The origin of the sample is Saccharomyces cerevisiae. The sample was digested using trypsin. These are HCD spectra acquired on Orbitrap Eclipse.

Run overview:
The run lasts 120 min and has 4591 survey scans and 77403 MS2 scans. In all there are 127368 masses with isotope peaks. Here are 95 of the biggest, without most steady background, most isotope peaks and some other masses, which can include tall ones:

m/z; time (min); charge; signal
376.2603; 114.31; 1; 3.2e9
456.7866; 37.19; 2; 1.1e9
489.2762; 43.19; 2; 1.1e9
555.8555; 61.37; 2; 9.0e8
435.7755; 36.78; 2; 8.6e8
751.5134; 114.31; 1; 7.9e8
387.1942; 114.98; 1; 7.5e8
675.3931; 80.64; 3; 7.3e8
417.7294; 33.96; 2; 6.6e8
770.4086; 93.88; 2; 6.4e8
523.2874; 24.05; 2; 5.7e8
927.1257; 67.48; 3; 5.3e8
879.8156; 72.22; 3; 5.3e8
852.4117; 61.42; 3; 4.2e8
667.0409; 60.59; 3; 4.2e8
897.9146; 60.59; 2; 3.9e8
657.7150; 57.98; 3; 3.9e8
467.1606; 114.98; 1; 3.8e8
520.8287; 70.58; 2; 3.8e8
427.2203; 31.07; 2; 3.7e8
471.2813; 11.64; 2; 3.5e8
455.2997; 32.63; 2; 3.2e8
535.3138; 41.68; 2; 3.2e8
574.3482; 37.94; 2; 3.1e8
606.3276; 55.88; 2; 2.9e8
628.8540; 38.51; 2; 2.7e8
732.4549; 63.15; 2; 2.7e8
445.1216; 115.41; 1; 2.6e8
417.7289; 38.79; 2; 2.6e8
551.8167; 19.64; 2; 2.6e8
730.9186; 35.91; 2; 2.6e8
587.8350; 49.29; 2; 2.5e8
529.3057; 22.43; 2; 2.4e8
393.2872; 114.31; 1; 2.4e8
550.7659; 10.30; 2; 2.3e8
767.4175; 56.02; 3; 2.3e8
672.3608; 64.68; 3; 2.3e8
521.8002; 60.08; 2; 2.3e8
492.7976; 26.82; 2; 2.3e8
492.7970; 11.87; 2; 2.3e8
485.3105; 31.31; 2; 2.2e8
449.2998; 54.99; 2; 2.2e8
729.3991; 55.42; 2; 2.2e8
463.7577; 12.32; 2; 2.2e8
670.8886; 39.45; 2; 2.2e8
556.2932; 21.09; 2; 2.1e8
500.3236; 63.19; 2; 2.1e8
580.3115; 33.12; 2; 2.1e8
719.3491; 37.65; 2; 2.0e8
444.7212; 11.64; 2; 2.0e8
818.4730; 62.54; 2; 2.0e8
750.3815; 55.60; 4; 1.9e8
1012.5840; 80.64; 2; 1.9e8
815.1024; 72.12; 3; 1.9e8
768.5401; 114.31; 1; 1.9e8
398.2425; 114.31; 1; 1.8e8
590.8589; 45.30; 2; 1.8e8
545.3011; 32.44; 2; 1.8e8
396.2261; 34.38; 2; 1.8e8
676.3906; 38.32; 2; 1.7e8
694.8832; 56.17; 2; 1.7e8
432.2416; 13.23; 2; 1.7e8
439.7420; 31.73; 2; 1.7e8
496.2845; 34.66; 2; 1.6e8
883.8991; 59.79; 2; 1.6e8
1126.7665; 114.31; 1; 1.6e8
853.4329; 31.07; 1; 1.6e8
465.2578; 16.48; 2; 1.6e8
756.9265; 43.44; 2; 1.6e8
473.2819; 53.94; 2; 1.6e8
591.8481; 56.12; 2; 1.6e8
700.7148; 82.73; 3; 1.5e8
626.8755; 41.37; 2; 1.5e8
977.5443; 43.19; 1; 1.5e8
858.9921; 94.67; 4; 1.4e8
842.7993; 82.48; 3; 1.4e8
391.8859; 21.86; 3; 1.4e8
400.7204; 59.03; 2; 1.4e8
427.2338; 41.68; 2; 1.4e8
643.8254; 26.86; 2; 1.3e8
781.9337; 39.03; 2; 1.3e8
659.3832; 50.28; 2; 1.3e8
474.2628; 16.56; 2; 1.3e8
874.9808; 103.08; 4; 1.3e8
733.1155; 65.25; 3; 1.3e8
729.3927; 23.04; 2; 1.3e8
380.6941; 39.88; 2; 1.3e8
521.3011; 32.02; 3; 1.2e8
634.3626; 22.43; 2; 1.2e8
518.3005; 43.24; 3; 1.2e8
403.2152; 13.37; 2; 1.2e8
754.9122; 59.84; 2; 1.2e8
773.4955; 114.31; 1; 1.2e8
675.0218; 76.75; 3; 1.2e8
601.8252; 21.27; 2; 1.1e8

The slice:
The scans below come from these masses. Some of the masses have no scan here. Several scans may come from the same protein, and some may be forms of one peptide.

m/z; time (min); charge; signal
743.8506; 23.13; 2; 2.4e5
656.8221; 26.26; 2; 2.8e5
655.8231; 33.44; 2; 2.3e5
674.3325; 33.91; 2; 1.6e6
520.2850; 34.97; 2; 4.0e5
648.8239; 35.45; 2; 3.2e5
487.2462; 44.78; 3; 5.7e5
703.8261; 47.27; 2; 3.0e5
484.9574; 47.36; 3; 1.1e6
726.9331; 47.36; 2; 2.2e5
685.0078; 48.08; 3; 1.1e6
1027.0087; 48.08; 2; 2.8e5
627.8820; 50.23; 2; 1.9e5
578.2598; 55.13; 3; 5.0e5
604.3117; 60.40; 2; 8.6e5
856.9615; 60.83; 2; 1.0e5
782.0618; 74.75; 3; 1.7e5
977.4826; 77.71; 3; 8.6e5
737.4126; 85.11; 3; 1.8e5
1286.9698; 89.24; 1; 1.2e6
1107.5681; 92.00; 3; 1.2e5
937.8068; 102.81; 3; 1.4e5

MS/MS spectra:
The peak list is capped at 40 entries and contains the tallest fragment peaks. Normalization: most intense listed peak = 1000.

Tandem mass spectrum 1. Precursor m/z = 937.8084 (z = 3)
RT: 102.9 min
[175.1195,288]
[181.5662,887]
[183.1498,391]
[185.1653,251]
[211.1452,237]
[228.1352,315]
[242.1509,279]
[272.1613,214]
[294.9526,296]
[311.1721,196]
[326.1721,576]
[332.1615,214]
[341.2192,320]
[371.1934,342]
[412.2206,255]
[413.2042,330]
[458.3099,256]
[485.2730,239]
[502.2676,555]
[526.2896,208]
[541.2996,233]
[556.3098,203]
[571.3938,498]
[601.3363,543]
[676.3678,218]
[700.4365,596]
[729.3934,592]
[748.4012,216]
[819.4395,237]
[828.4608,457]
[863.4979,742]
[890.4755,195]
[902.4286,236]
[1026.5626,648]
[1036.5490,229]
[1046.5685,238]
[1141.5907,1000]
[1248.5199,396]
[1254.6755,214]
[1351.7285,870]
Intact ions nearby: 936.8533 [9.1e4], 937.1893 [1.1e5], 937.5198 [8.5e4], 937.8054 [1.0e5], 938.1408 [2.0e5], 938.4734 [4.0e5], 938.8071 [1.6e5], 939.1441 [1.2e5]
Suggested sequence: VLPLSDLFNDC(cam)ADPLDYYEIK(ac)LR (prob. 90%)
Protein: Nucleoporin NUP157 (NUP157, P40064)
Fragment annotation:
[175.1195,288] y(1)
[181.5662,887] ?
[183.1498,391] ?
[185.1653,251] a(2)
[211.1452,237] ?
[228.1352,315] ?
[242.1509,279] ?
[272.1613,214] ?
[294.9526,296] ?
[311.1721,196] ?
[326.1721,576] int DPL
[332.1615,214] ?
[341.2192,320] ?
[371.1934,342] ?
[412.2206,255] ?
[413.2042,330] int PLSD
[458.3099,256] y(3)
[485.2730,239] ?
[502.2676,555] ?
[526.2896,208] int PLSDL
[541.2996,233] ?
[556.3098,203] ?
[571.3938,498] y(4)
[601.3363,543] ?
[676.3678,218] y(10)^2
[700.4365,596] y(5)
[729.3934,592] ?
[748.4012,216] ?
[819.4395,237] ?
[828.4608,457] ?
[863.4979,742] y(6)
[890.4755,195] ?
[902.4286,236] ?
[1026.5626,648] y(7)
[1036.5490,229] ?
[1046.5685,238] ?
[1141.5907,1000] y(8)
[1248.5199,396] ?
[1254.6755,214] y(9)
[1351.7285,870] y(10)

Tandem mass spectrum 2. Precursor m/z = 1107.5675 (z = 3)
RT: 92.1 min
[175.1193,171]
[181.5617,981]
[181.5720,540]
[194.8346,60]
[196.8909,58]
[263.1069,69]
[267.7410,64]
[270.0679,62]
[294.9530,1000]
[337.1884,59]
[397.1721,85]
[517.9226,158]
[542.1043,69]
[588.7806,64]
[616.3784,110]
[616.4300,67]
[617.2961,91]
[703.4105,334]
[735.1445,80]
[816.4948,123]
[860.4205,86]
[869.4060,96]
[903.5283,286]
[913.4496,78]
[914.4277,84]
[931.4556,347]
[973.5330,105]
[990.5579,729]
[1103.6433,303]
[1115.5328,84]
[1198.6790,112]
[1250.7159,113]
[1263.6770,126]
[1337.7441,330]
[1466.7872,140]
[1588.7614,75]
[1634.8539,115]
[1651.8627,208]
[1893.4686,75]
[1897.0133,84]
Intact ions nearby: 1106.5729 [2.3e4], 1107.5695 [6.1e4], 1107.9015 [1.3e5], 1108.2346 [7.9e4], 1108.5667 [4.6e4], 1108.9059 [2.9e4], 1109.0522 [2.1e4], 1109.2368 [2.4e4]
Suggested sequence: LLDSM(ox)K(ac)NAPSPDVGSVGQESFLSSISNTLIR (prob. 85%)
Protein: Nucleoporin NUP157 (NUP157, P40064)
Fragment annotation:
[175.1193,171] y(1)
[181.5617,981] ?
[181.5720,540] ?
[194.8346,60] ?
[196.8909,58] ?
[263.1069,69] ?
[267.7410,64] ?
[270.0679,62] ?
[294.9530,1000] ?
[337.1884,59] ?
[397.1721,85] int PSPD
[517.9226,158] ?
[542.1043,69] ?
[588.7806,64] ?
[616.3784,110] y(5)
[616.4300,67] ?
[617.2961,91] ?
[703.4105,334] y(6)
[735.1445,80] ?
[816.4948,123] y(7)
[860.4205,86] b(7)
[869.4060,96] ?
[903.5283,286] y(8)
[913.4496,78] b(8)-H2O
[914.4277,84] b(8)-NH3
[931.4556,347] b(8)
[973.5330,105] y(9)-NH3
[990.5579,729] y(9)
[1103.6433,303] y(10)
[1115.5328,84] b(10)
[1198.6790,112] ?
[1250.7159,113] y(11)
[1263.6770,126] ?
[1337.7441,330] y(12)
[1466.7872,140] y(13)
[1588.7614,75] ?
[1634.8539,115] y(15)-NH3
[1651.8627,208] y(15)
[1893.4686,75] ?
[1897.0133,84] ?

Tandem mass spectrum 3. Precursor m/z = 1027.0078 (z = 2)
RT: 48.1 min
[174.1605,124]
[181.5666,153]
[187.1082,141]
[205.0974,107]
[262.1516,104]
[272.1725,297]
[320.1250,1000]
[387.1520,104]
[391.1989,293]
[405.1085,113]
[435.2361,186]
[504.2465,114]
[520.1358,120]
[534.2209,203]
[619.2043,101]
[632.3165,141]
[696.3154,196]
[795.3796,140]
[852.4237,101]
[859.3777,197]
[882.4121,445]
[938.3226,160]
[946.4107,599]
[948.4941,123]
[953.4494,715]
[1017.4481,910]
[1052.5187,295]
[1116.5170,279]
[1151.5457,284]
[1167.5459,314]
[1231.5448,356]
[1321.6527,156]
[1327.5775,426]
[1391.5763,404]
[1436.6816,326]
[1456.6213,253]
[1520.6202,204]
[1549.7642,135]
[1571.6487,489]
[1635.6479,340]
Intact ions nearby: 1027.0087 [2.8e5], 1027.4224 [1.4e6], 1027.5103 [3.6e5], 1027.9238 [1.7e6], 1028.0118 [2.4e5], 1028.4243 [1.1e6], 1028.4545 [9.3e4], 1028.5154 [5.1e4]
Suggested sequence: FADK(ac)IDK(ac)GNQAQEYVSR (prob. 35%)
Protein: Nucleoporin NUP157 (NUP157, P40064), if the peptide is right
Fragment annotation:
[174.1605,124] ?
[181.5666,153] ?
[187.1082,141] ?
[205.0974,107] ?
[262.1516,104] y(2)
[272.1725,297] ?
[320.1250,1000] ?
[387.1520,104] ?
[391.1989,293] ?
[405.1085,113] ?
[435.2361,186] ?
[504.2465,114] b(4)
[520.1358,120] ?
[534.2209,203] ?
[619.2043,101] ?
[632.3165,141] ?
[696.3154,196] ?
[795.3796,140] ?
[852.4237,101] y(7)
[859.3777,197] ?
[882.4121,445] ?
[938.3226,160] ?
[946.4107,599] ?
[948.4941,123] ?
[953.4494,715] ?
[1017.4481,910] ?
[1052.5187,295] ?
[1116.5170,279] ?
[1151.5457,284] y(10)
[1167.5459,314] ?
[1231.5448,356] ?
[1321.6527,156] y(11)
[1327.5775,426] ?
[1391.5763,404] ?
[1436.6816,326] y(12)
[1456.6213,253] ?
[1520.6202,204] ?
[1549.7642,135] y(13)
[1571.6487,489] ?
[1635.6479,340] ?

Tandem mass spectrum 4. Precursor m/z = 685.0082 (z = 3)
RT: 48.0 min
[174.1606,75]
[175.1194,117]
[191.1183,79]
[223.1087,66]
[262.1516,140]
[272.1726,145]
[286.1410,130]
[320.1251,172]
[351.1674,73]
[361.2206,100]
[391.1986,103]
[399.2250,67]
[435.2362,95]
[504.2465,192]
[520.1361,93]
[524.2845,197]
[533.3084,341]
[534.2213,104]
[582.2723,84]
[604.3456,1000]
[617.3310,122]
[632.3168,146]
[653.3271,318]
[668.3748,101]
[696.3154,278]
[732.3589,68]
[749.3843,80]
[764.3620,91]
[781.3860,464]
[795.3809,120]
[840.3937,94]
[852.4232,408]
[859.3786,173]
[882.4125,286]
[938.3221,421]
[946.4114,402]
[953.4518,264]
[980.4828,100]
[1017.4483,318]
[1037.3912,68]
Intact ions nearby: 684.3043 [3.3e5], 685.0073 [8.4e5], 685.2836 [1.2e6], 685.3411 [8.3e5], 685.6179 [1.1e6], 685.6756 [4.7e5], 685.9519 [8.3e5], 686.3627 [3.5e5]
Suggested sequence: FADK(ac)IDK(ac)GNQAQEYVSR (prob. 85%)
Protein: Nucleoporin NUP157 (NUP157, P40064)
Fragment annotation:
[174.1606,75] ?
[175.1194,117] y(1)
[191.1183,79] a(2)
[223.1087,66] ?
[262.1516,140] y(2)
[272.1726,145] ?
[286.1410,130] ?
[320.1251,172] ?
[351.1674,73] ?
[361.2206,100] y(3)
[391.1986,103] y(6)^2
[399.2250,67] int DK(ac)I
[435.2362,95] ?
[504.2465,192] b(4)
[520.1361,93] ?
[524.2845,197] y(4)
[533.3084,341] ?
[534.2213,104] ?
[582.2723,84] ?
[604.3456,1000] ?
[617.3310,122] b(5)
[632.3168,146] ?
[653.3271,318] y(5)
[668.3748,101] ?
[696.3154,278] ?
[732.3589,68] b(6)
[749.3843,80] ?
[764.3620,91] y(6)-NH3
[781.3860,464] y(6)
[795.3809,120] ?
[840.3937,94] ?
[852.4232,408] y(7)
[859.3786,173] ?
[882.4125,286] ?
[938.3221,421] ?
[946.4114,402] ?
[953.4518,264] ?
[980.4828,100] y(8)
[1017.4483,318] ?
[1037.3912,68] ?

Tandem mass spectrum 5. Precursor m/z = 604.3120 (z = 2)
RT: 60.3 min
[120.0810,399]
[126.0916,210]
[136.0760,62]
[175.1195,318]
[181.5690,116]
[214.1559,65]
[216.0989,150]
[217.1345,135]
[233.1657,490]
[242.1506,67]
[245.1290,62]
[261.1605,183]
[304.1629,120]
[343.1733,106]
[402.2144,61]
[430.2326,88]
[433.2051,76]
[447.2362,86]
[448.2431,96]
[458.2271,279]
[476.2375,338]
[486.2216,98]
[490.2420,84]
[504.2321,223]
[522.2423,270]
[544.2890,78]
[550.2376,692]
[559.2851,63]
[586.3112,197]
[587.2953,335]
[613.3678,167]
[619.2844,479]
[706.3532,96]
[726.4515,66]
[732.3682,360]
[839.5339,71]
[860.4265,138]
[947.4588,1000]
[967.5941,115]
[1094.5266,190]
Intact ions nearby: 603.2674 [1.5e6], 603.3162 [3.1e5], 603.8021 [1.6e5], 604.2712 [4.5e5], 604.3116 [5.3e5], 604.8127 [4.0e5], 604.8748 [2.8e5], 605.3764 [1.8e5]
Suggested sequence: LFSQIWEER (prob. 99%)
Protein: Nucleoporin NUP157 (NUP157, P40064)
Fragment annotation:
[120.0810,399] imm. F
[126.0916,210] ?
[136.0760,62] ?
[175.1195,318] y(1)
[181.5690,116] ?
[214.1559,65] int QI-CO
[216.0989,150] int SQ
[217.1345,135] ?
[233.1657,490] a(2)
[242.1506,67] int QI
[245.1290,62] ?
[261.1605,183] b(2)
[304.1629,120] y(2)
[343.1733,106] ?
[402.2144,61] ?
[430.2326,88] ?
[433.2051,76] y(3)
[447.2362,86] ?
[448.2431,96] ?
[458.2271,279] ?
[476.2375,338] ?
[486.2216,98] ?
[490.2420,84] ?
[504.2321,223] ?
[522.2423,270] ?
[544.2890,78] ?
[550.2376,692] ?
[559.2851,63] ?
[586.3112,197] ?
[587.2953,335] ?
[613.3678,167] ?
[619.2844,479] y(4)
[706.3532,96] ?
[726.4515,66] ?
[732.3682,360] y(5)
[839.5339,71] ?
[860.4265,138] y(6)
[947.4588,1000] y(7)
[967.5941,115] ?
[1094.5266,190] y(8)

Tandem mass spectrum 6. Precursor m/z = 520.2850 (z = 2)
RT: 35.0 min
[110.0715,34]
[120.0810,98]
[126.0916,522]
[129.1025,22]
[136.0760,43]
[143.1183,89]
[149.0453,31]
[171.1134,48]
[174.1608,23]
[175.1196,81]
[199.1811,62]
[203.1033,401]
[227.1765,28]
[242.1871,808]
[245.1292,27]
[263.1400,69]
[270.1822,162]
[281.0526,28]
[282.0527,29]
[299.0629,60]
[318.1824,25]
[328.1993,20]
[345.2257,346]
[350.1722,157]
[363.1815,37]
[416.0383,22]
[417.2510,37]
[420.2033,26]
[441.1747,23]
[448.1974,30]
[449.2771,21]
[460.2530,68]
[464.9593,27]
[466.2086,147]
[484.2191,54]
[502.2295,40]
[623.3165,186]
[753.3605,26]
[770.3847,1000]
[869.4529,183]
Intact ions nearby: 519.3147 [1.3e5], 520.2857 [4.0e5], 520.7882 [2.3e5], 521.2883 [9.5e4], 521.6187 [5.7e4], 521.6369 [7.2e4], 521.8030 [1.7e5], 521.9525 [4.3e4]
Suggested sequence: K(ac)VFYDK(ac)R (prob. 90%)
Protein: Nucleoporin NUP157 (NUP157, P40064)
Fragment annotation:
[110.0715,34] ?
[120.0810,98] imm. F
[126.0916,522] imm. K(ac)-NH3
[129.1025,22] ?
[136.0760,43] imm. Y
[143.1183,89] a(1)
[149.0453,31] ?
[171.1134,48] ?
[174.1608,23] ?
[175.1196,81] y(1)
[199.1811,62] ?
[203.1033,401] ?
[227.1765,28] ?
[242.1871,808] a(2)
[245.1292,27] ?
[263.1400,69] ?
[270.1822,162] b(2)
[281.0526,28] ?
[282.0527,29] ?
[299.0629,60] ?
[318.1824,25] ?
[328.1993,20] y(2)-NH3
[345.2257,346] y(2)
[350.1722,157] ?
[363.1815,37] ?
[416.0383,22] ?
[417.2510,37] b(3)
[420.2033,26] ?
[441.1747,23] ?
[448.1974,30] ?
[449.2771,21] ?
[460.2530,68] y(3)
[464.9593,27] ?
[466.2086,147] ?
[484.2191,54] ?
[502.2295,40] ?
[623.3165,186] y(4)
[753.3605,26] y(5)-NH3
[770.3847,1000] y(5)
[869.4529,183] y(6)

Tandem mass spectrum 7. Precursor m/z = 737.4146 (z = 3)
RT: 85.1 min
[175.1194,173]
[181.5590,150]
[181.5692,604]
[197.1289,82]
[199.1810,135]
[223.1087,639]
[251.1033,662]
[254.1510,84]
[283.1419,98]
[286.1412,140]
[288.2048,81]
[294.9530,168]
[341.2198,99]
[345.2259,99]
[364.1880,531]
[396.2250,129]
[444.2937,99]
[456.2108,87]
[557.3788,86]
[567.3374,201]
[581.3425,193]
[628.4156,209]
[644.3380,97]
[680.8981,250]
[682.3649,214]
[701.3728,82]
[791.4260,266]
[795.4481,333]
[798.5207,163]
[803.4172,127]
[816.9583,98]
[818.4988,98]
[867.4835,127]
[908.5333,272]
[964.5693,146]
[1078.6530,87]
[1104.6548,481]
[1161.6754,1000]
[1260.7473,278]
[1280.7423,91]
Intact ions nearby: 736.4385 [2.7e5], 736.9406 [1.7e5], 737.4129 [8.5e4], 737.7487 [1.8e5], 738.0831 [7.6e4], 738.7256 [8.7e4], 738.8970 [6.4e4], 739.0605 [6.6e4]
Suggested sequence: SYLITSN(deam)GLVGPVLIDAAHIR (prob. 95%)
Protein: Nucleoporin NUP157 (NUP157, P40064)
Fragment annotation:
[175.1194,173] y(1)
[181.5590,150] ?
[181.5692,604] ?
[197.1289,82] int PV
[199.1810,135] ?
[223.1087,639] a(2)
[251.1033,662] b(2)
[254.1510,84] int VGP
[283.1419,98] ?
[286.1412,140] int N(deam)GL
[288.2048,81] y(2)
[294.9530,168] ?
[341.2198,99] ?
[345.2259,99] ?
[364.1880,531] b(3)
[396.2250,129] ?
[444.2937,99] ?
[456.2108,87] ?
[557.3788,86] ?
[567.3374,201] y(5)
[581.3425,193] y(11)^2
[628.4156,209] ?
[644.3380,97] ?
[680.8981,250] ?
[682.3649,214] y(6)
[701.3728,82] ?
[791.4260,266] ?
[795.4481,333] y(7)
[798.5207,163] ?
[803.4172,127] ?
[816.9583,98] y(16)^2
[818.4988,98] ?
[867.4835,127] y(17)^2
[908.5333,272] y(8)
[964.5693,146] ?
[1078.6530,87] ?
[1104.6548,481] y(10)
[1161.6754,1000] y(11)
[1260.7473,278] y(12)
[1280.7423,91] ?

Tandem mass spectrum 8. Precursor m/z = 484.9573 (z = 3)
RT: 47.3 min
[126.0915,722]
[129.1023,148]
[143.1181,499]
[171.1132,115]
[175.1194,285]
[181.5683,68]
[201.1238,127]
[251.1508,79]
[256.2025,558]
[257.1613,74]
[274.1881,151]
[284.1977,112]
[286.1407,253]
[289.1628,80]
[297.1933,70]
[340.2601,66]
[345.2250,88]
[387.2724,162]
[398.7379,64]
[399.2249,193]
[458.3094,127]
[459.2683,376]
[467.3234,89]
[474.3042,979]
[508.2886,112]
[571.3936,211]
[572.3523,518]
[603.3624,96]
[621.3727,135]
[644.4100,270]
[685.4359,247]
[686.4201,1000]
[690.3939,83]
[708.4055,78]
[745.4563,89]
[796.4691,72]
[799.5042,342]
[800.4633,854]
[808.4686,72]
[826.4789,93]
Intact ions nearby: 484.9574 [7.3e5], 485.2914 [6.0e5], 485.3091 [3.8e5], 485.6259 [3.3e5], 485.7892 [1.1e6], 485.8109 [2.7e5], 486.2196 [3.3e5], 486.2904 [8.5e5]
Suggested sequence: GVLHTLSTK(ac)SIVR (prob. 99%)
Protein: Nucleoporin NUP157 (NUP157, P40064)
Fragment annotation:
[126.0915,722] imm. K(ac)-NH3
[129.1023,148] a(2)
[143.1181,499] imm. K(ac)
[171.1132,115] ?
[175.1194,285] y(1)
[181.5683,68] ?
[201.1238,127] ?
[251.1508,79] ?
[256.2025,558] ?
[257.1613,74] y(2)-NH3
[274.1881,151] y(2)
[284.1977,112] ?
[286.1407,253] ?
[289.1628,80] ?
[297.1933,70] ?
[340.2601,66] ?
[345.2250,88] ?
[387.2724,162] y(3)
[398.7379,64] ?
[399.2249,193] ?
[458.3094,127] ?
[459.2683,376] ?
[467.3234,89] ?
[474.3042,979] y(4)
[508.2886,112] b(5)
[571.3936,211] ?
[572.3523,518] ?
[603.3624,96] b(6)-H2O
[621.3727,135] b(6)
[644.4100,270] y(5)
[685.4359,247] ?
[686.4201,1000] ?
[690.3939,83] b(7)-H2O
[708.4055,78] b(7)
[745.4563,89] y(6)
[796.4691,72] ?
[799.5042,342] ?
[800.4633,854] ?
[808.4686,72] ?
[826.4789,93] ?

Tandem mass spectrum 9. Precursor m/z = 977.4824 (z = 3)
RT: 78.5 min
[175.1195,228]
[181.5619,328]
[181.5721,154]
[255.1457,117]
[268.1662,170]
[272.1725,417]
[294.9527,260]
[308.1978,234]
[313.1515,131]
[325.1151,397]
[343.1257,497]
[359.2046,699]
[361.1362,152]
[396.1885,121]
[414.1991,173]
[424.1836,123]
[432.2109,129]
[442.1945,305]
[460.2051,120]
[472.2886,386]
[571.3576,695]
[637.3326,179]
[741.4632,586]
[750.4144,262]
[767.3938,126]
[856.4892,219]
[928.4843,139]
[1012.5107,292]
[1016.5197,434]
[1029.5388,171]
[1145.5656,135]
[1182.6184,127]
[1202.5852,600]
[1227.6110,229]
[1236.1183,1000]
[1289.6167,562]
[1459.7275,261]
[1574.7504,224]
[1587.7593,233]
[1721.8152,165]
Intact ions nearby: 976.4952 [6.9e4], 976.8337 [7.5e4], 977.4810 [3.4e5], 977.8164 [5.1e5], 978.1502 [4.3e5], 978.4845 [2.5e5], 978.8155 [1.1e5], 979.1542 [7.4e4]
Suggested sequence: ESGSVPPISQNLFDK(ac)SGEC(cam)DGIVLSPR (prob. 99%)
Protein: Nucleoporin NUP157 (NUP157, P40064)
Fragment annotation:
[175.1195,228] y(1)
[181.5619,328] ?
[181.5721,154] ?
[255.1457,117] y(2)-NH3
[268.1662,170] ?
[272.1725,417] y(2)
[294.9527,260] ?
[308.1978,234] int PPI
[313.1515,131] ?
[325.1151,397] ?
[343.1257,497] b(4)-H2O
[359.2046,699] y(3)
[361.1362,152] b(4)
[396.1885,121] ?
[414.1991,173] ?
[424.1836,123] ?
[432.2109,129] a(5)
[442.1945,305] b(5)-H2O
[460.2051,120] b(5)
[472.2886,386] y(4)
[571.3576,695] y(5)
[637.3326,179] int PPISQN
[741.4632,586] y(7)
[750.4144,262] ?
[767.3938,126] b(8)
[856.4892,219] y(8)
[928.4843,139] ?
[1012.5107,292] ?
[1016.5197,434] y(9)
[1029.5388,171] ?
[1145.5656,135] y(10)
[1182.6184,127] ?
[1202.5852,600] y(11)
[1227.6110,229] y(22)-NH3^2
[1236.1183,1000] y(22)^2
[1289.6167,562] y(12)
[1459.7275,261] y(13)
[1574.7504,224] y(14)
[1587.7593,233] ?
[1721.8152,165] y(15)

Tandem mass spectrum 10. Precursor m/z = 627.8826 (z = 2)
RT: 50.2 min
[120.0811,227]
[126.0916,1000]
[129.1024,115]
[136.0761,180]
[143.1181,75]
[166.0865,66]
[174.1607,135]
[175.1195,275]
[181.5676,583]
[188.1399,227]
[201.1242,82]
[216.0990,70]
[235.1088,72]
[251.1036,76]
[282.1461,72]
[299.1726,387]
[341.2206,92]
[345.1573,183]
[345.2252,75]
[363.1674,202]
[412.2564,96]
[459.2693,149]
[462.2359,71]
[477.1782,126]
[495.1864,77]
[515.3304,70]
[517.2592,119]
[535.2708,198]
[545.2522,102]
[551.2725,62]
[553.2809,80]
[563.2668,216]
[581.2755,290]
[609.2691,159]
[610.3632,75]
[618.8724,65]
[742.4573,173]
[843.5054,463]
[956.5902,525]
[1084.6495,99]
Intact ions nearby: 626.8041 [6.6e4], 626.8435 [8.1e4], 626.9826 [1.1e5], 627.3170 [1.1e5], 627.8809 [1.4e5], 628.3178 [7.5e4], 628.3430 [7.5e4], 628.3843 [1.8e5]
Suggested sequence: K(ac)QLTLK(ac)LNGR (prob. 90%)
Protein: Nucleoporin NUP157 (NUP157, P40064)
Fragment annotation:
[120.0811,227] ?
[126.0916,1000] imm. K(ac)-NH3
[129.1024,115] ?
[136.0761,180] ?
[143.1181,75] a(1)
[166.0865,66] ?
[174.1607,135] ?
[175.1195,275] y(1)
[181.5676,583] ?
[188.1399,227] ?
[201.1242,82] ?
[216.0990,70] ?
[235.1088,72] ?
[251.1036,76] ?
[282.1461,72] b(2)-NH3
[299.1726,387] b(2)
[341.2206,92] ?
[345.1573,183] ?
[345.2252,75] ?
[363.1674,202] ?
[412.2564,96] b(3)
[459.2693,149] y(4)
[462.2359,71] ?
[477.1782,126] ?
[495.1864,77] ?
[515.3304,70] ?
[517.2592,119] ?
[535.2708,198] ?
[545.2522,102] ?
[551.2725,62] ?
[553.2809,80] ?
[563.2668,216] ?
[581.2755,290] ?
[609.2691,159] ?
[610.3632,75] ?
[618.8724,65] p-H2O^2
[742.4573,173] y(6)
[843.5054,463] y(7)
[956.5902,525] y(8)
[1084.6495,99] y(9)

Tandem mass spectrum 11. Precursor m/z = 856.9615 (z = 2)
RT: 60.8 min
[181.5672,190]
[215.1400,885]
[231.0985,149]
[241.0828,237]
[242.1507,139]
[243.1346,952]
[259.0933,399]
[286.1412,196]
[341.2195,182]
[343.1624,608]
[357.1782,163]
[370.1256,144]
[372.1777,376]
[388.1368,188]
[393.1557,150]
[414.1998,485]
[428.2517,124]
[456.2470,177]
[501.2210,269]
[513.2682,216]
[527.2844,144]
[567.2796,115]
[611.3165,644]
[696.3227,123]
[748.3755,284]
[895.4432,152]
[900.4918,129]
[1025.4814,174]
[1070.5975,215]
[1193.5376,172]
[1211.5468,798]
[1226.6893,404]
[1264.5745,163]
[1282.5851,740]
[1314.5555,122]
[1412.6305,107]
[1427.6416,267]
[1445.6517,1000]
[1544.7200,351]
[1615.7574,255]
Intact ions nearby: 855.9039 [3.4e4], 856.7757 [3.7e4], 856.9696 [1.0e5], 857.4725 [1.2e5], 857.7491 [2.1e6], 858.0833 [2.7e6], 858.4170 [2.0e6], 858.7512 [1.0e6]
Suggested sequence: GMNALGVK(ac)NSPLLSNR (prob. 60%)
Protein: Nucleoporin NUP157 (NUP157, P40064), if the peptide is right
Fragment annotation:
[181.5672,190] ?
[215.1400,885] ?
[231.0985,149] ?
[241.0828,237] ?
[242.1507,139] ?
[243.1346,952] ?
[259.0933,399] ?
[286.1412,196] ?
[341.2195,182] ?
[343.1624,608] ?
[357.1782,163] ?
[370.1256,144] ?
[372.1777,376] ?
[388.1368,188] ?
[393.1557,150] ?
[414.1998,485] ?
[428.2517,124] ?
[456.2470,177] ?
[501.2210,269] ?
[513.2682,216] ?
[527.2844,144] y(9)-NH3^2
[567.2796,115] ?
[611.3165,644] ?
[696.3227,123] ?
[748.3755,284] ?
[895.4432,152] ?
[900.4918,129] y(8)
[1025.4814,174] ?
[1070.5975,215] y(9)
[1193.5376,172] ?
[1211.5468,798] ?
[1226.6893,404] y(11)
[1264.5745,163] ?
[1282.5851,740] ?
[1314.5555,122] ?
[1412.6305,107] ?
[1427.6416,267] ?
[1445.6517,1000] ?
[1544.7200,351] ?
[1615.7574,255] ?

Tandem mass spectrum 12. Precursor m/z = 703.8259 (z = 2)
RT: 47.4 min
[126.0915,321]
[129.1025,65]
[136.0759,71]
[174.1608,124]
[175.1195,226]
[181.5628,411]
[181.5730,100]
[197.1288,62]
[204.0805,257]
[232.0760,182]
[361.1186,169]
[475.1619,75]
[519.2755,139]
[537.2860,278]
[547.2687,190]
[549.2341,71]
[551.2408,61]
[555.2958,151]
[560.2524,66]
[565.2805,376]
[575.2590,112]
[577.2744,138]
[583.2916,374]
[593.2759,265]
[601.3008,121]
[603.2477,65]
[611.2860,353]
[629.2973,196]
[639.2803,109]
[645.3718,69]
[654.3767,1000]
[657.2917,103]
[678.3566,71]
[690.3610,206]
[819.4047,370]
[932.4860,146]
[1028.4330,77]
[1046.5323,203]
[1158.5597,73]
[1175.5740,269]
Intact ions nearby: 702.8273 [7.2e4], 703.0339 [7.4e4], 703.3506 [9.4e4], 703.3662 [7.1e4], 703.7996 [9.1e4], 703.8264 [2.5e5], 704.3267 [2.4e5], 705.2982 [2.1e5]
Suggested sequence: C(cam)AENIELC(cam)ELR (prob. 99%)
Protein: Nucleoporin NUP157 (NUP157, P40064)
Fragment annotation:
[126.0915,321] ?
[129.1025,65] ?
[136.0759,71] ?
[174.1608,124] ?
[175.1195,226] y(1)
[181.5628,411] ?
[181.5730,100] ?
[197.1288,62] ?
[204.0805,257] a(2)
[232.0760,182] b(2)
[361.1186,169] b(3)
[475.1619,75] b(4)
[519.2755,139] ?
[537.2860,278] ?
[547.2687,190] ?
[549.2341,71] ?
[551.2408,61] ?
[555.2958,151] ?
[560.2524,66] y(4)-NH3
[565.2805,376] ?
[575.2590,112] ?
[577.2744,138] y(4)
[583.2916,374] ?
[593.2759,265] ?
[601.3008,121] ?
[603.2477,65] ?
[611.2860,353] ?
[629.2973,196] ?
[639.2803,109] ?
[645.3718,69] ?
[654.3767,1000] ?
[657.2917,103] ?
[678.3566,71] ?
[690.3610,206] y(5)
[819.4047,370] y(6)
[932.4860,146] y(7)
[1028.4330,77] ?
[1046.5323,203] y(8)
[1158.5597,73] ?
[1175.5740,269] y(9)

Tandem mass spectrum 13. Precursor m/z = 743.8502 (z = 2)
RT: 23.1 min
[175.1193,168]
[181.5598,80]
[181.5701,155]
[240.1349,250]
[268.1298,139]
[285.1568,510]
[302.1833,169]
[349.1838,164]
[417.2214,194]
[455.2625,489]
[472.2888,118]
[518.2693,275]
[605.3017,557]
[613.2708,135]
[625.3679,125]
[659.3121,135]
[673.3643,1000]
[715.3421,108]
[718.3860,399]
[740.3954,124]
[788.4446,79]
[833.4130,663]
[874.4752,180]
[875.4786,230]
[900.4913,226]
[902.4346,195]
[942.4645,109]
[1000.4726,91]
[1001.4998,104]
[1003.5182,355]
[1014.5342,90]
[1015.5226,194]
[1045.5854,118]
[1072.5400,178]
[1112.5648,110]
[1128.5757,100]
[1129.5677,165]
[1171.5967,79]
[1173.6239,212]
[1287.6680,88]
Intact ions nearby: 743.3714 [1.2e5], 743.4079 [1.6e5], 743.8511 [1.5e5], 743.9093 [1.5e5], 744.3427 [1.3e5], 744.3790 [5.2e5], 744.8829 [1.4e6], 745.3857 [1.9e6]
Suggested sequence: DDQNNGK(ac)PNLSSR (prob. 99%)
Protein: Nucleoporin NUP157 (NUP157, P40064)
Fragment annotation:
[175.1193,168] y(1)
[181.5598,80] ?
[181.5701,155] ?
[240.1349,250] ?
[268.1298,139] ?
[285.1568,510] ?
[302.1833,169] ?
[349.1838,164] y(3)
[417.2214,194] ?
[455.2625,489] ?
[472.2888,118] ?
[518.2693,275] ?
[605.3017,557] ?
[613.2708,135] b(11)^2
[625.3679,125] ?
[659.3121,135] ?
[673.3643,1000] y(6)
[715.3421,108] ?
[718.3860,399] ?
[740.3954,124] ?
[788.4446,79] ?
[833.4130,663] ?
[874.4752,180] ?
[875.4786,230] ?
[900.4913,226] y(8)
[902.4346,195] ?
[942.4645,109] ?
[1000.4726,91] ?
[1001.4998,104] ?
[1003.5182,355] ?
[1014.5342,90] y(9)
[1015.5226,194] ?
[1045.5854,118] ?
[1072.5400,178] ?
[1112.5648,110] ?
[1128.5757,100] y(10)
[1129.5677,165] ?
[1171.5967,79] ?
[1173.6239,212] ?
[1287.6680,88] ?

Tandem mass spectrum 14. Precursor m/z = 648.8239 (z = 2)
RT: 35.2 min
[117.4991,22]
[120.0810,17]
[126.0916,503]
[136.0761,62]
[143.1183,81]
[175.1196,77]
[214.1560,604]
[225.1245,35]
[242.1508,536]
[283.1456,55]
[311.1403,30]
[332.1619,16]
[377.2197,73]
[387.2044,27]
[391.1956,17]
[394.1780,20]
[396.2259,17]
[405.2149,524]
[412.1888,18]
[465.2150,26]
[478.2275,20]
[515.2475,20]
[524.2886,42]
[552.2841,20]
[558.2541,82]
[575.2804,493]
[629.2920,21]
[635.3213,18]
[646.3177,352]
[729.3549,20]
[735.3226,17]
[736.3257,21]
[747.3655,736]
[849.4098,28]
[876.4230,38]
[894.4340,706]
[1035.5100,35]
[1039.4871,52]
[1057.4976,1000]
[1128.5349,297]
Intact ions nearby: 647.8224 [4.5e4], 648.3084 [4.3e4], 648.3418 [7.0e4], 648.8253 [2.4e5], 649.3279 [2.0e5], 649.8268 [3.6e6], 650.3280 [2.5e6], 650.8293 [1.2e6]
Suggested sequence: VYSVIMNSNNR (prob. 90%)
Protein: Nucleoporin NUP157 (NUP157, P40064)
Fragment annotation:
[117.4991,22] ?
[120.0810,17] ?
[126.0916,503] ?
[136.0761,62] imm. Y
[143.1183,81] ?
[175.1196,77] y(1)
[214.1560,604] ?
[225.1245,35] ?
[242.1508,536] ?
[283.1456,55] ?
[311.1403,30] ?
[332.1619,16] b(3)-H2O
[377.2197,73] ?
[387.2044,27] ?
[391.1956,17] ?
[394.1780,20] ?
[396.2259,17] ?
[405.2149,524] ?
[412.1888,18] ?
[465.2150,26] ?
[478.2275,20] ?
[515.2475,20] ?
[524.2886,42] ?
[552.2841,20] ?
[558.2541,82] ?
[575.2804,493] ?
[629.2920,21] ?
[635.3213,18] ?
[646.3177,352] ?
[729.3549,20] ?
[735.3226,17] y(6)
[736.3257,21] ?
[747.3655,736] ?
[849.4098,28] ?
[876.4230,38] b(8)-H2O
[894.4340,706] b(8)
[1035.5100,35] ?
[1039.4871,52] ?
[1057.4976,1000] ?
[1128.5349,297] ?

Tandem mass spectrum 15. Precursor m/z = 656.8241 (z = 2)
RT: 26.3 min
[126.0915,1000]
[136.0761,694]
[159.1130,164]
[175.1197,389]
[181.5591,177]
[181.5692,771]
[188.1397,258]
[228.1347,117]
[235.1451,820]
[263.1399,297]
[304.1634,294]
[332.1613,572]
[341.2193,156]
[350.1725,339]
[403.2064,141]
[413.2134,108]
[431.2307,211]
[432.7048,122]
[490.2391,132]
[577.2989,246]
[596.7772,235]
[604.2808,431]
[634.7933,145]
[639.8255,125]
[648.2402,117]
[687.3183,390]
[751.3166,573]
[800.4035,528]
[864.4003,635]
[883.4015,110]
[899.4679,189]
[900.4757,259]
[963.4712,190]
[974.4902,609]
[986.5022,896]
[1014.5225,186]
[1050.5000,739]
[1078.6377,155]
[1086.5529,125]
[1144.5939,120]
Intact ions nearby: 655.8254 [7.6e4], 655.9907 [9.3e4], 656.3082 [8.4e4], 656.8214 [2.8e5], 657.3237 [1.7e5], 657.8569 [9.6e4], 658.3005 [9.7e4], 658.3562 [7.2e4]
Suggested sequence: VYSVIM(ox)NSNNR (prob. 99%)
Protein: Nucleoporin NUP157 (NUP157, P40064)
Fragment annotation:
[126.0915,1000] ?
[136.0761,694] imm. Y
[159.1130,164] ?
[175.1197,389] y(1)
[181.5591,177] ?
[181.5692,771] ?
[188.1397,258] ?
[228.1347,117] ?
[235.1451,820] a(2)
[263.1399,297] b(2)
[304.1634,294] ?
[332.1613,572] b(3)-H2O
[341.2193,156] ?
[350.1725,339] b(3)
[403.2064,141] y(3)
[413.2134,108] ?
[431.2307,211] b(4)-H2O
[432.7048,122] y(7)^2
[490.2391,132] y(4)
[577.2989,246] ?
[596.7772,235] ?
[604.2808,431] y(5)
[634.7933,145] ?
[639.8255,125] ?
[648.2402,117] ?
[687.3183,390] y(6)-CH4SO
[751.3166,573] y(6)
[800.4035,528] y(7)-CH4SO
[864.4003,635] y(7)
[883.4015,110] ?
[899.4679,189] y(8)-CH4SO
[900.4757,259] ?
[963.4712,190] y(8)
[974.4902,609] ?
[986.5022,896] y(9)-CH4SO
[1014.5225,186] ?
[1050.5000,739] y(9)
[1078.6377,155] ?
[1086.5529,125] ?
[1144.5939,120] ?

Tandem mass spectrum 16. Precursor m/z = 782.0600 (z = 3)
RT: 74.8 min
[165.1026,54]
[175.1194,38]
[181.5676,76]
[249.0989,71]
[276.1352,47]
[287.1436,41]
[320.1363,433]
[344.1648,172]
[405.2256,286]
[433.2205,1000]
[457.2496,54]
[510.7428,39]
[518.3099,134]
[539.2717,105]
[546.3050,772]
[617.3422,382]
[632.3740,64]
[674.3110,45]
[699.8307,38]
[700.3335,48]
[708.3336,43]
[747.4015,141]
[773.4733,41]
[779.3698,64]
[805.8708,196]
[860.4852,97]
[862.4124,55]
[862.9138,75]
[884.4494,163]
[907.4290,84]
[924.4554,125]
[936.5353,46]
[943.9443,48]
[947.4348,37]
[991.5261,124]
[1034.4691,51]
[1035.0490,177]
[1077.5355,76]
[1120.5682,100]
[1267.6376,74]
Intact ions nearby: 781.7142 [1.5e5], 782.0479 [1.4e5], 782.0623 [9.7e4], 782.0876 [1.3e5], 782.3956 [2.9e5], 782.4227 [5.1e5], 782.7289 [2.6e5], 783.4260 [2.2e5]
Suggested sequence: AGEHLEAAQK(ac)FEMIDSK(ac)ISR (prob. 90%)
Protein: Nucleoporin NUP157 (NUP157, P40064)
Fragment annotation:
[165.1026,54] ?
[175.1194,38] y(1)
[181.5676,76] ?
[249.0989,71] ?
[276.1352,47] ?
[287.1436,41] ?
[320.1363,433] ?
[344.1648,172] ?
[405.2256,286] ?
[433.2205,1000] ?
[457.2496,54] ?
[510.7428,39] ?
[518.3099,134] ?
[539.2717,105] b(10)^2
[546.3050,772] ?
[617.3422,382] ?
[632.3740,64] y(5)
[674.3110,45] ?
[699.8307,38] ?
[700.3335,48] ?
[708.3336,43] b(7)
[747.4015,141] y(6)
[773.4733,41] ?
[779.3698,64] b(8)
[805.8708,196] ?
[860.4852,97] y(7)
[862.4124,55] ?
[862.9138,75] ?
[884.4494,163] ?
[907.4290,84] b(9)
[924.4554,125] ?
[936.5353,46] ?
[943.9443,48] ?
[947.4348,37] ?
[991.5261,124] y(8)
[1034.4691,51] ?
[1035.0490,177] ?
[1077.5355,76] b(10)
[1120.5682,100] y(9)
[1267.6376,74] y(10)

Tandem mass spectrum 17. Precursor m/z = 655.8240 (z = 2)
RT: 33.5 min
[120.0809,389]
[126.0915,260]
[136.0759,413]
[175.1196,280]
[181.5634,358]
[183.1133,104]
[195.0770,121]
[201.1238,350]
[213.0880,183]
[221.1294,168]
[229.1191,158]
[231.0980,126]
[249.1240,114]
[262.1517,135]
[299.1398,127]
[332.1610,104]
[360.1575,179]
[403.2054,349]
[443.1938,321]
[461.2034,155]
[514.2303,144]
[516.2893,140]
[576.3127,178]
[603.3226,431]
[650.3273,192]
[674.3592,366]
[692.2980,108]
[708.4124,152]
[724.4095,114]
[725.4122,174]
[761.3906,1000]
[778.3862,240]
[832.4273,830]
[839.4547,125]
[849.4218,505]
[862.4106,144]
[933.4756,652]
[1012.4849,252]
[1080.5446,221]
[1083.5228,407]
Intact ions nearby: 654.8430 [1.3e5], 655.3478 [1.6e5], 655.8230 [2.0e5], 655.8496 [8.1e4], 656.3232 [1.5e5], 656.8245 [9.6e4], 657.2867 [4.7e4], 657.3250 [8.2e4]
Suggested sequence: ETFTASASLGGNR (prob. 99%)
Protein: Nucleoporin NUP157 (NUP157, P40064)
Fragment annotation:
[120.0809,389] imm. F
[126.0915,260] ?
[136.0759,413] ?
[175.1196,280] y(1)
[181.5634,358] ?
[183.1133,104] int SL-H2O
[195.0770,121] ?
[201.1238,350] int SL
[213.0880,183] b(2)-H2O
[221.1294,168] int TF-CO
[229.1191,158] ?
[231.0980,126] b(2)
[249.1240,114] int TF
[262.1517,135] ?
[299.1398,127] ?
[332.1610,104] ?
[360.1575,179] b(3)-H2O
[403.2054,349] y(4)
[443.1938,321] ?
[461.2034,155] b(4)-H2O
[514.2303,144] ?
[516.2893,140] y(5)
[576.3127,178] ?
[603.3226,431] y(6)
[650.3273,192] ?
[674.3592,366] y(7)
[692.2980,108] ?
[708.4124,152] ?
[724.4095,114] ?
[725.4122,174] ?
[761.3906,1000] y(8)
[778.3862,240] ?
[832.4273,830] y(9)
[839.4547,125] ?
[849.4218,505] ?
[862.4106,144] ?
[933.4756,652] y(10)
[1012.4849,252] ?
[1080.5446,221] y(11)
[1083.5228,407] ?
Another precursor seems to contribute: EVAYAQEQFAR (2+, m/z 656.32): b(2) 229.1191, y(5) 650.3273, y(6) 778.3862, y(7) 849.4218, y(8) 1012.4849, y(9) 1083.5228

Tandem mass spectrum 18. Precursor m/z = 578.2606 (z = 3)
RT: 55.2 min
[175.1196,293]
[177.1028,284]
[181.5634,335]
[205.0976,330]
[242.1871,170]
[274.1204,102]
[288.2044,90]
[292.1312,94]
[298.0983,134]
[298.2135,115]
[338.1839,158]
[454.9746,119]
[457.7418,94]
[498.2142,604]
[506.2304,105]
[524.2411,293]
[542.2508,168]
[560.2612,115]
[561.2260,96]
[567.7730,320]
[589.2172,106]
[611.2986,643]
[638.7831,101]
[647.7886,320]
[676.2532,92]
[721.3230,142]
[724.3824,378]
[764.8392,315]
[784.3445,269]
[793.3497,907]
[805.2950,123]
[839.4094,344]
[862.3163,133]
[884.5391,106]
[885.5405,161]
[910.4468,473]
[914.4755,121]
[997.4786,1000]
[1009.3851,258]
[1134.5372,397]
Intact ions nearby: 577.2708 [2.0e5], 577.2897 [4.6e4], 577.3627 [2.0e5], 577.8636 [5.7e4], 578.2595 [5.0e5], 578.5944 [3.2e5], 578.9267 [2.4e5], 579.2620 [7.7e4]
Suggested sequence: FGSFC(cam)HSADILC(cam)YR (prob. 99%)
Protein: Nucleoporin NUP157 (NUP157, P40064)
Fragment annotation:
[175.1196,293] y(1)
[177.1028,284] a(2)
[181.5634,335] ?
[205.0976,330] b(2)
[242.1871,170] ?
[274.1204,102] b(3)-H2O
[288.2044,90] ?
[292.1312,94] b(3)
[298.0983,134] int C(cam)H
[298.2135,115] ?
[338.1839,158] y(2)
[454.9746,119] ?
[457.7418,94] ?
[498.2142,604] y(3)
[506.2304,105] ?
[524.2411,293] ?
[542.2508,168] ?
[560.2612,115] ?
[561.2260,96] ?
[567.7730,320] y(9)^2
[589.2172,106] ?
[611.2986,643] y(4)
[638.7831,101] y(10)-H2O^2
[647.7886,320] y(10)^2
[676.2532,92] ?
[721.3230,142] y(11)^2
[724.3824,378] y(5)
[764.8392,315] y(12)^2
[784.3445,269] y(13)-H2O^2
[793.3497,907] y(13)^2
[805.2950,123] ?
[839.4094,344] y(6)
[862.3163,133] ?
[884.5391,106] ?
[885.5405,161] ?
[910.4468,473] y(7)
[914.4755,121] ?
[997.4786,1000] y(8)
[1009.3851,258] b(9)
[1134.5372,397] y(9)

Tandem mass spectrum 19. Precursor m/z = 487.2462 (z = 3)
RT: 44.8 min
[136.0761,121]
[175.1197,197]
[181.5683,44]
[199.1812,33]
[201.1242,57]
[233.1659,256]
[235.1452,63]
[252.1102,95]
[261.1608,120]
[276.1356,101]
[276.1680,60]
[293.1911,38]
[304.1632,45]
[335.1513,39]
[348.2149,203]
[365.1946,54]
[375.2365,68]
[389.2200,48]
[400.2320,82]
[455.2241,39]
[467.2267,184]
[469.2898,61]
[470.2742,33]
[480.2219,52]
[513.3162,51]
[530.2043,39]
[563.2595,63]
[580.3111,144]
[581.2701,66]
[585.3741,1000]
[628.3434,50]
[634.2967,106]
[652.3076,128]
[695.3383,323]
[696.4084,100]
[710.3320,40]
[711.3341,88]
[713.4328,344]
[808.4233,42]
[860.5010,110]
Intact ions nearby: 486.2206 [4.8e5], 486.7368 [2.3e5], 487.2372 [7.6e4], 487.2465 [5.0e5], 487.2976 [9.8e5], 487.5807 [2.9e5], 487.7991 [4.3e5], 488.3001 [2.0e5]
Suggested sequence: NHLDTAIDLYER (prob. 99%)
Protein: Nucleoporin NUP157 (NUP157, P40064)
Fragment annotation:
[136.0761,121] imm. Y
[175.1197,197] y(1)
[181.5683,44] ?
[199.1812,33] ?
[201.1242,57] ?
[233.1659,256] ?
[235.1452,63] ?
[252.1102,95] b(2)
[261.1608,120] ?
[276.1356,101] ?
[276.1680,60] ?
[293.1911,38] ?
[304.1632,45] y(2)
[335.1513,39] ?
[348.2149,203] ?
[365.1946,54] b(3)
[375.2365,68] ?
[389.2200,48] ?
[400.2320,82] ?
[455.2241,39] ?
[467.2267,184] y(3)
[469.2898,61] ?
[470.2742,33] ?
[480.2219,52] b(4)
[513.3162,51] ?
[530.2043,39] ?
[563.2595,63] b(5)-H2O
[580.3111,144] y(4)
[581.2701,66] b(5)
[585.3741,1000] ?
[628.3434,50] ?
[634.2967,106] b(6)-H2O
[652.3076,128] b(6)
[695.3383,323] y(5)
[696.4084,100] ?
[710.3320,40] ?
[711.3341,88] ?
[713.4328,344] ?
[808.4233,42] y(6)
[860.5010,110] ?

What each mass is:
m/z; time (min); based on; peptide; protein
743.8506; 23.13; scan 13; DDQNNGK(ac)PNLSSR; NUP157
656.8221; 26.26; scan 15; VYSVIM(ox)NSNNR; NUP157
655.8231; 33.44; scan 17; ETFTASASLGGNR; NUP157
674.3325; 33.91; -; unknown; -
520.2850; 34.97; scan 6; K(ac)VFYDK(ac)R; NUP157
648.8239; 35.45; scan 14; VYSVIMNSNNR; NUP157
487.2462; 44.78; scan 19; NHLDTAIDLYER; NUP157
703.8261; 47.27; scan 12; C(cam)AENIELC(cam)ELR; NUP157
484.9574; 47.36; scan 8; GVLHTLSTK(ac)SIVR; NUP157
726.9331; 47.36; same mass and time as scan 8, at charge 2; GVLHTLSTK(ac)SIVR; NUP157
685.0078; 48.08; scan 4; FADK(ac)IDK(ac)GNQAQEYVSR; NUP157
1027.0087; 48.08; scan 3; FADK(ac)IDK(ac)GNQAQEYVSR (only a guess); NUP157, if the peptide is right
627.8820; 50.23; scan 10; K(ac)QLTLK(ac)LNGR; NUP157
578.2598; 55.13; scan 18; FGSFC(cam)HSADILC(cam)YR; NUP157
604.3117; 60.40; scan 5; LFSQIWEER; NUP157
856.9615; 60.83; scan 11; GMNALGVK(ac)NSPLLSNR (uncertain); NUP157, if the peptide is right
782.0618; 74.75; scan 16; AGEHLEAAQK(ac)FEMIDSK(ac)ISR; NUP157
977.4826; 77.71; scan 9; ESGSVPPISQNLFDK(ac)SGEC(cam)DGIVLSPR; NUP157
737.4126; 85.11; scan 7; SYLITSN(deam)GLVGPVLIDAAHIR; NUP157
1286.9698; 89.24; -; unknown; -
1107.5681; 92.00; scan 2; LLDSM(ox)K(ac)NAPSPDVGSVGQESFLSSISNTLIR; NUP157
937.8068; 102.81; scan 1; VLPLSDLFNDC(cam)ADPLDYYEIK(ac)LR; NUP157

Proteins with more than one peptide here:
- Scans 1, 2, 4, 5, 6, 7, 8, 9, 10, 12, 13, 14, 15, 16, 17, 18 and 19: 16 peptides of Nucleoporin NUP157 (NUP157, P40064). These scans cover residues 15-27, 34-46, 352-385, 682-708, 719-727, 892-948, 970-986, 995-1001, 1043-1053, 1189-1221 and 1241-1271 of its 1391 residues. Scans 3 and 11 may belong here too.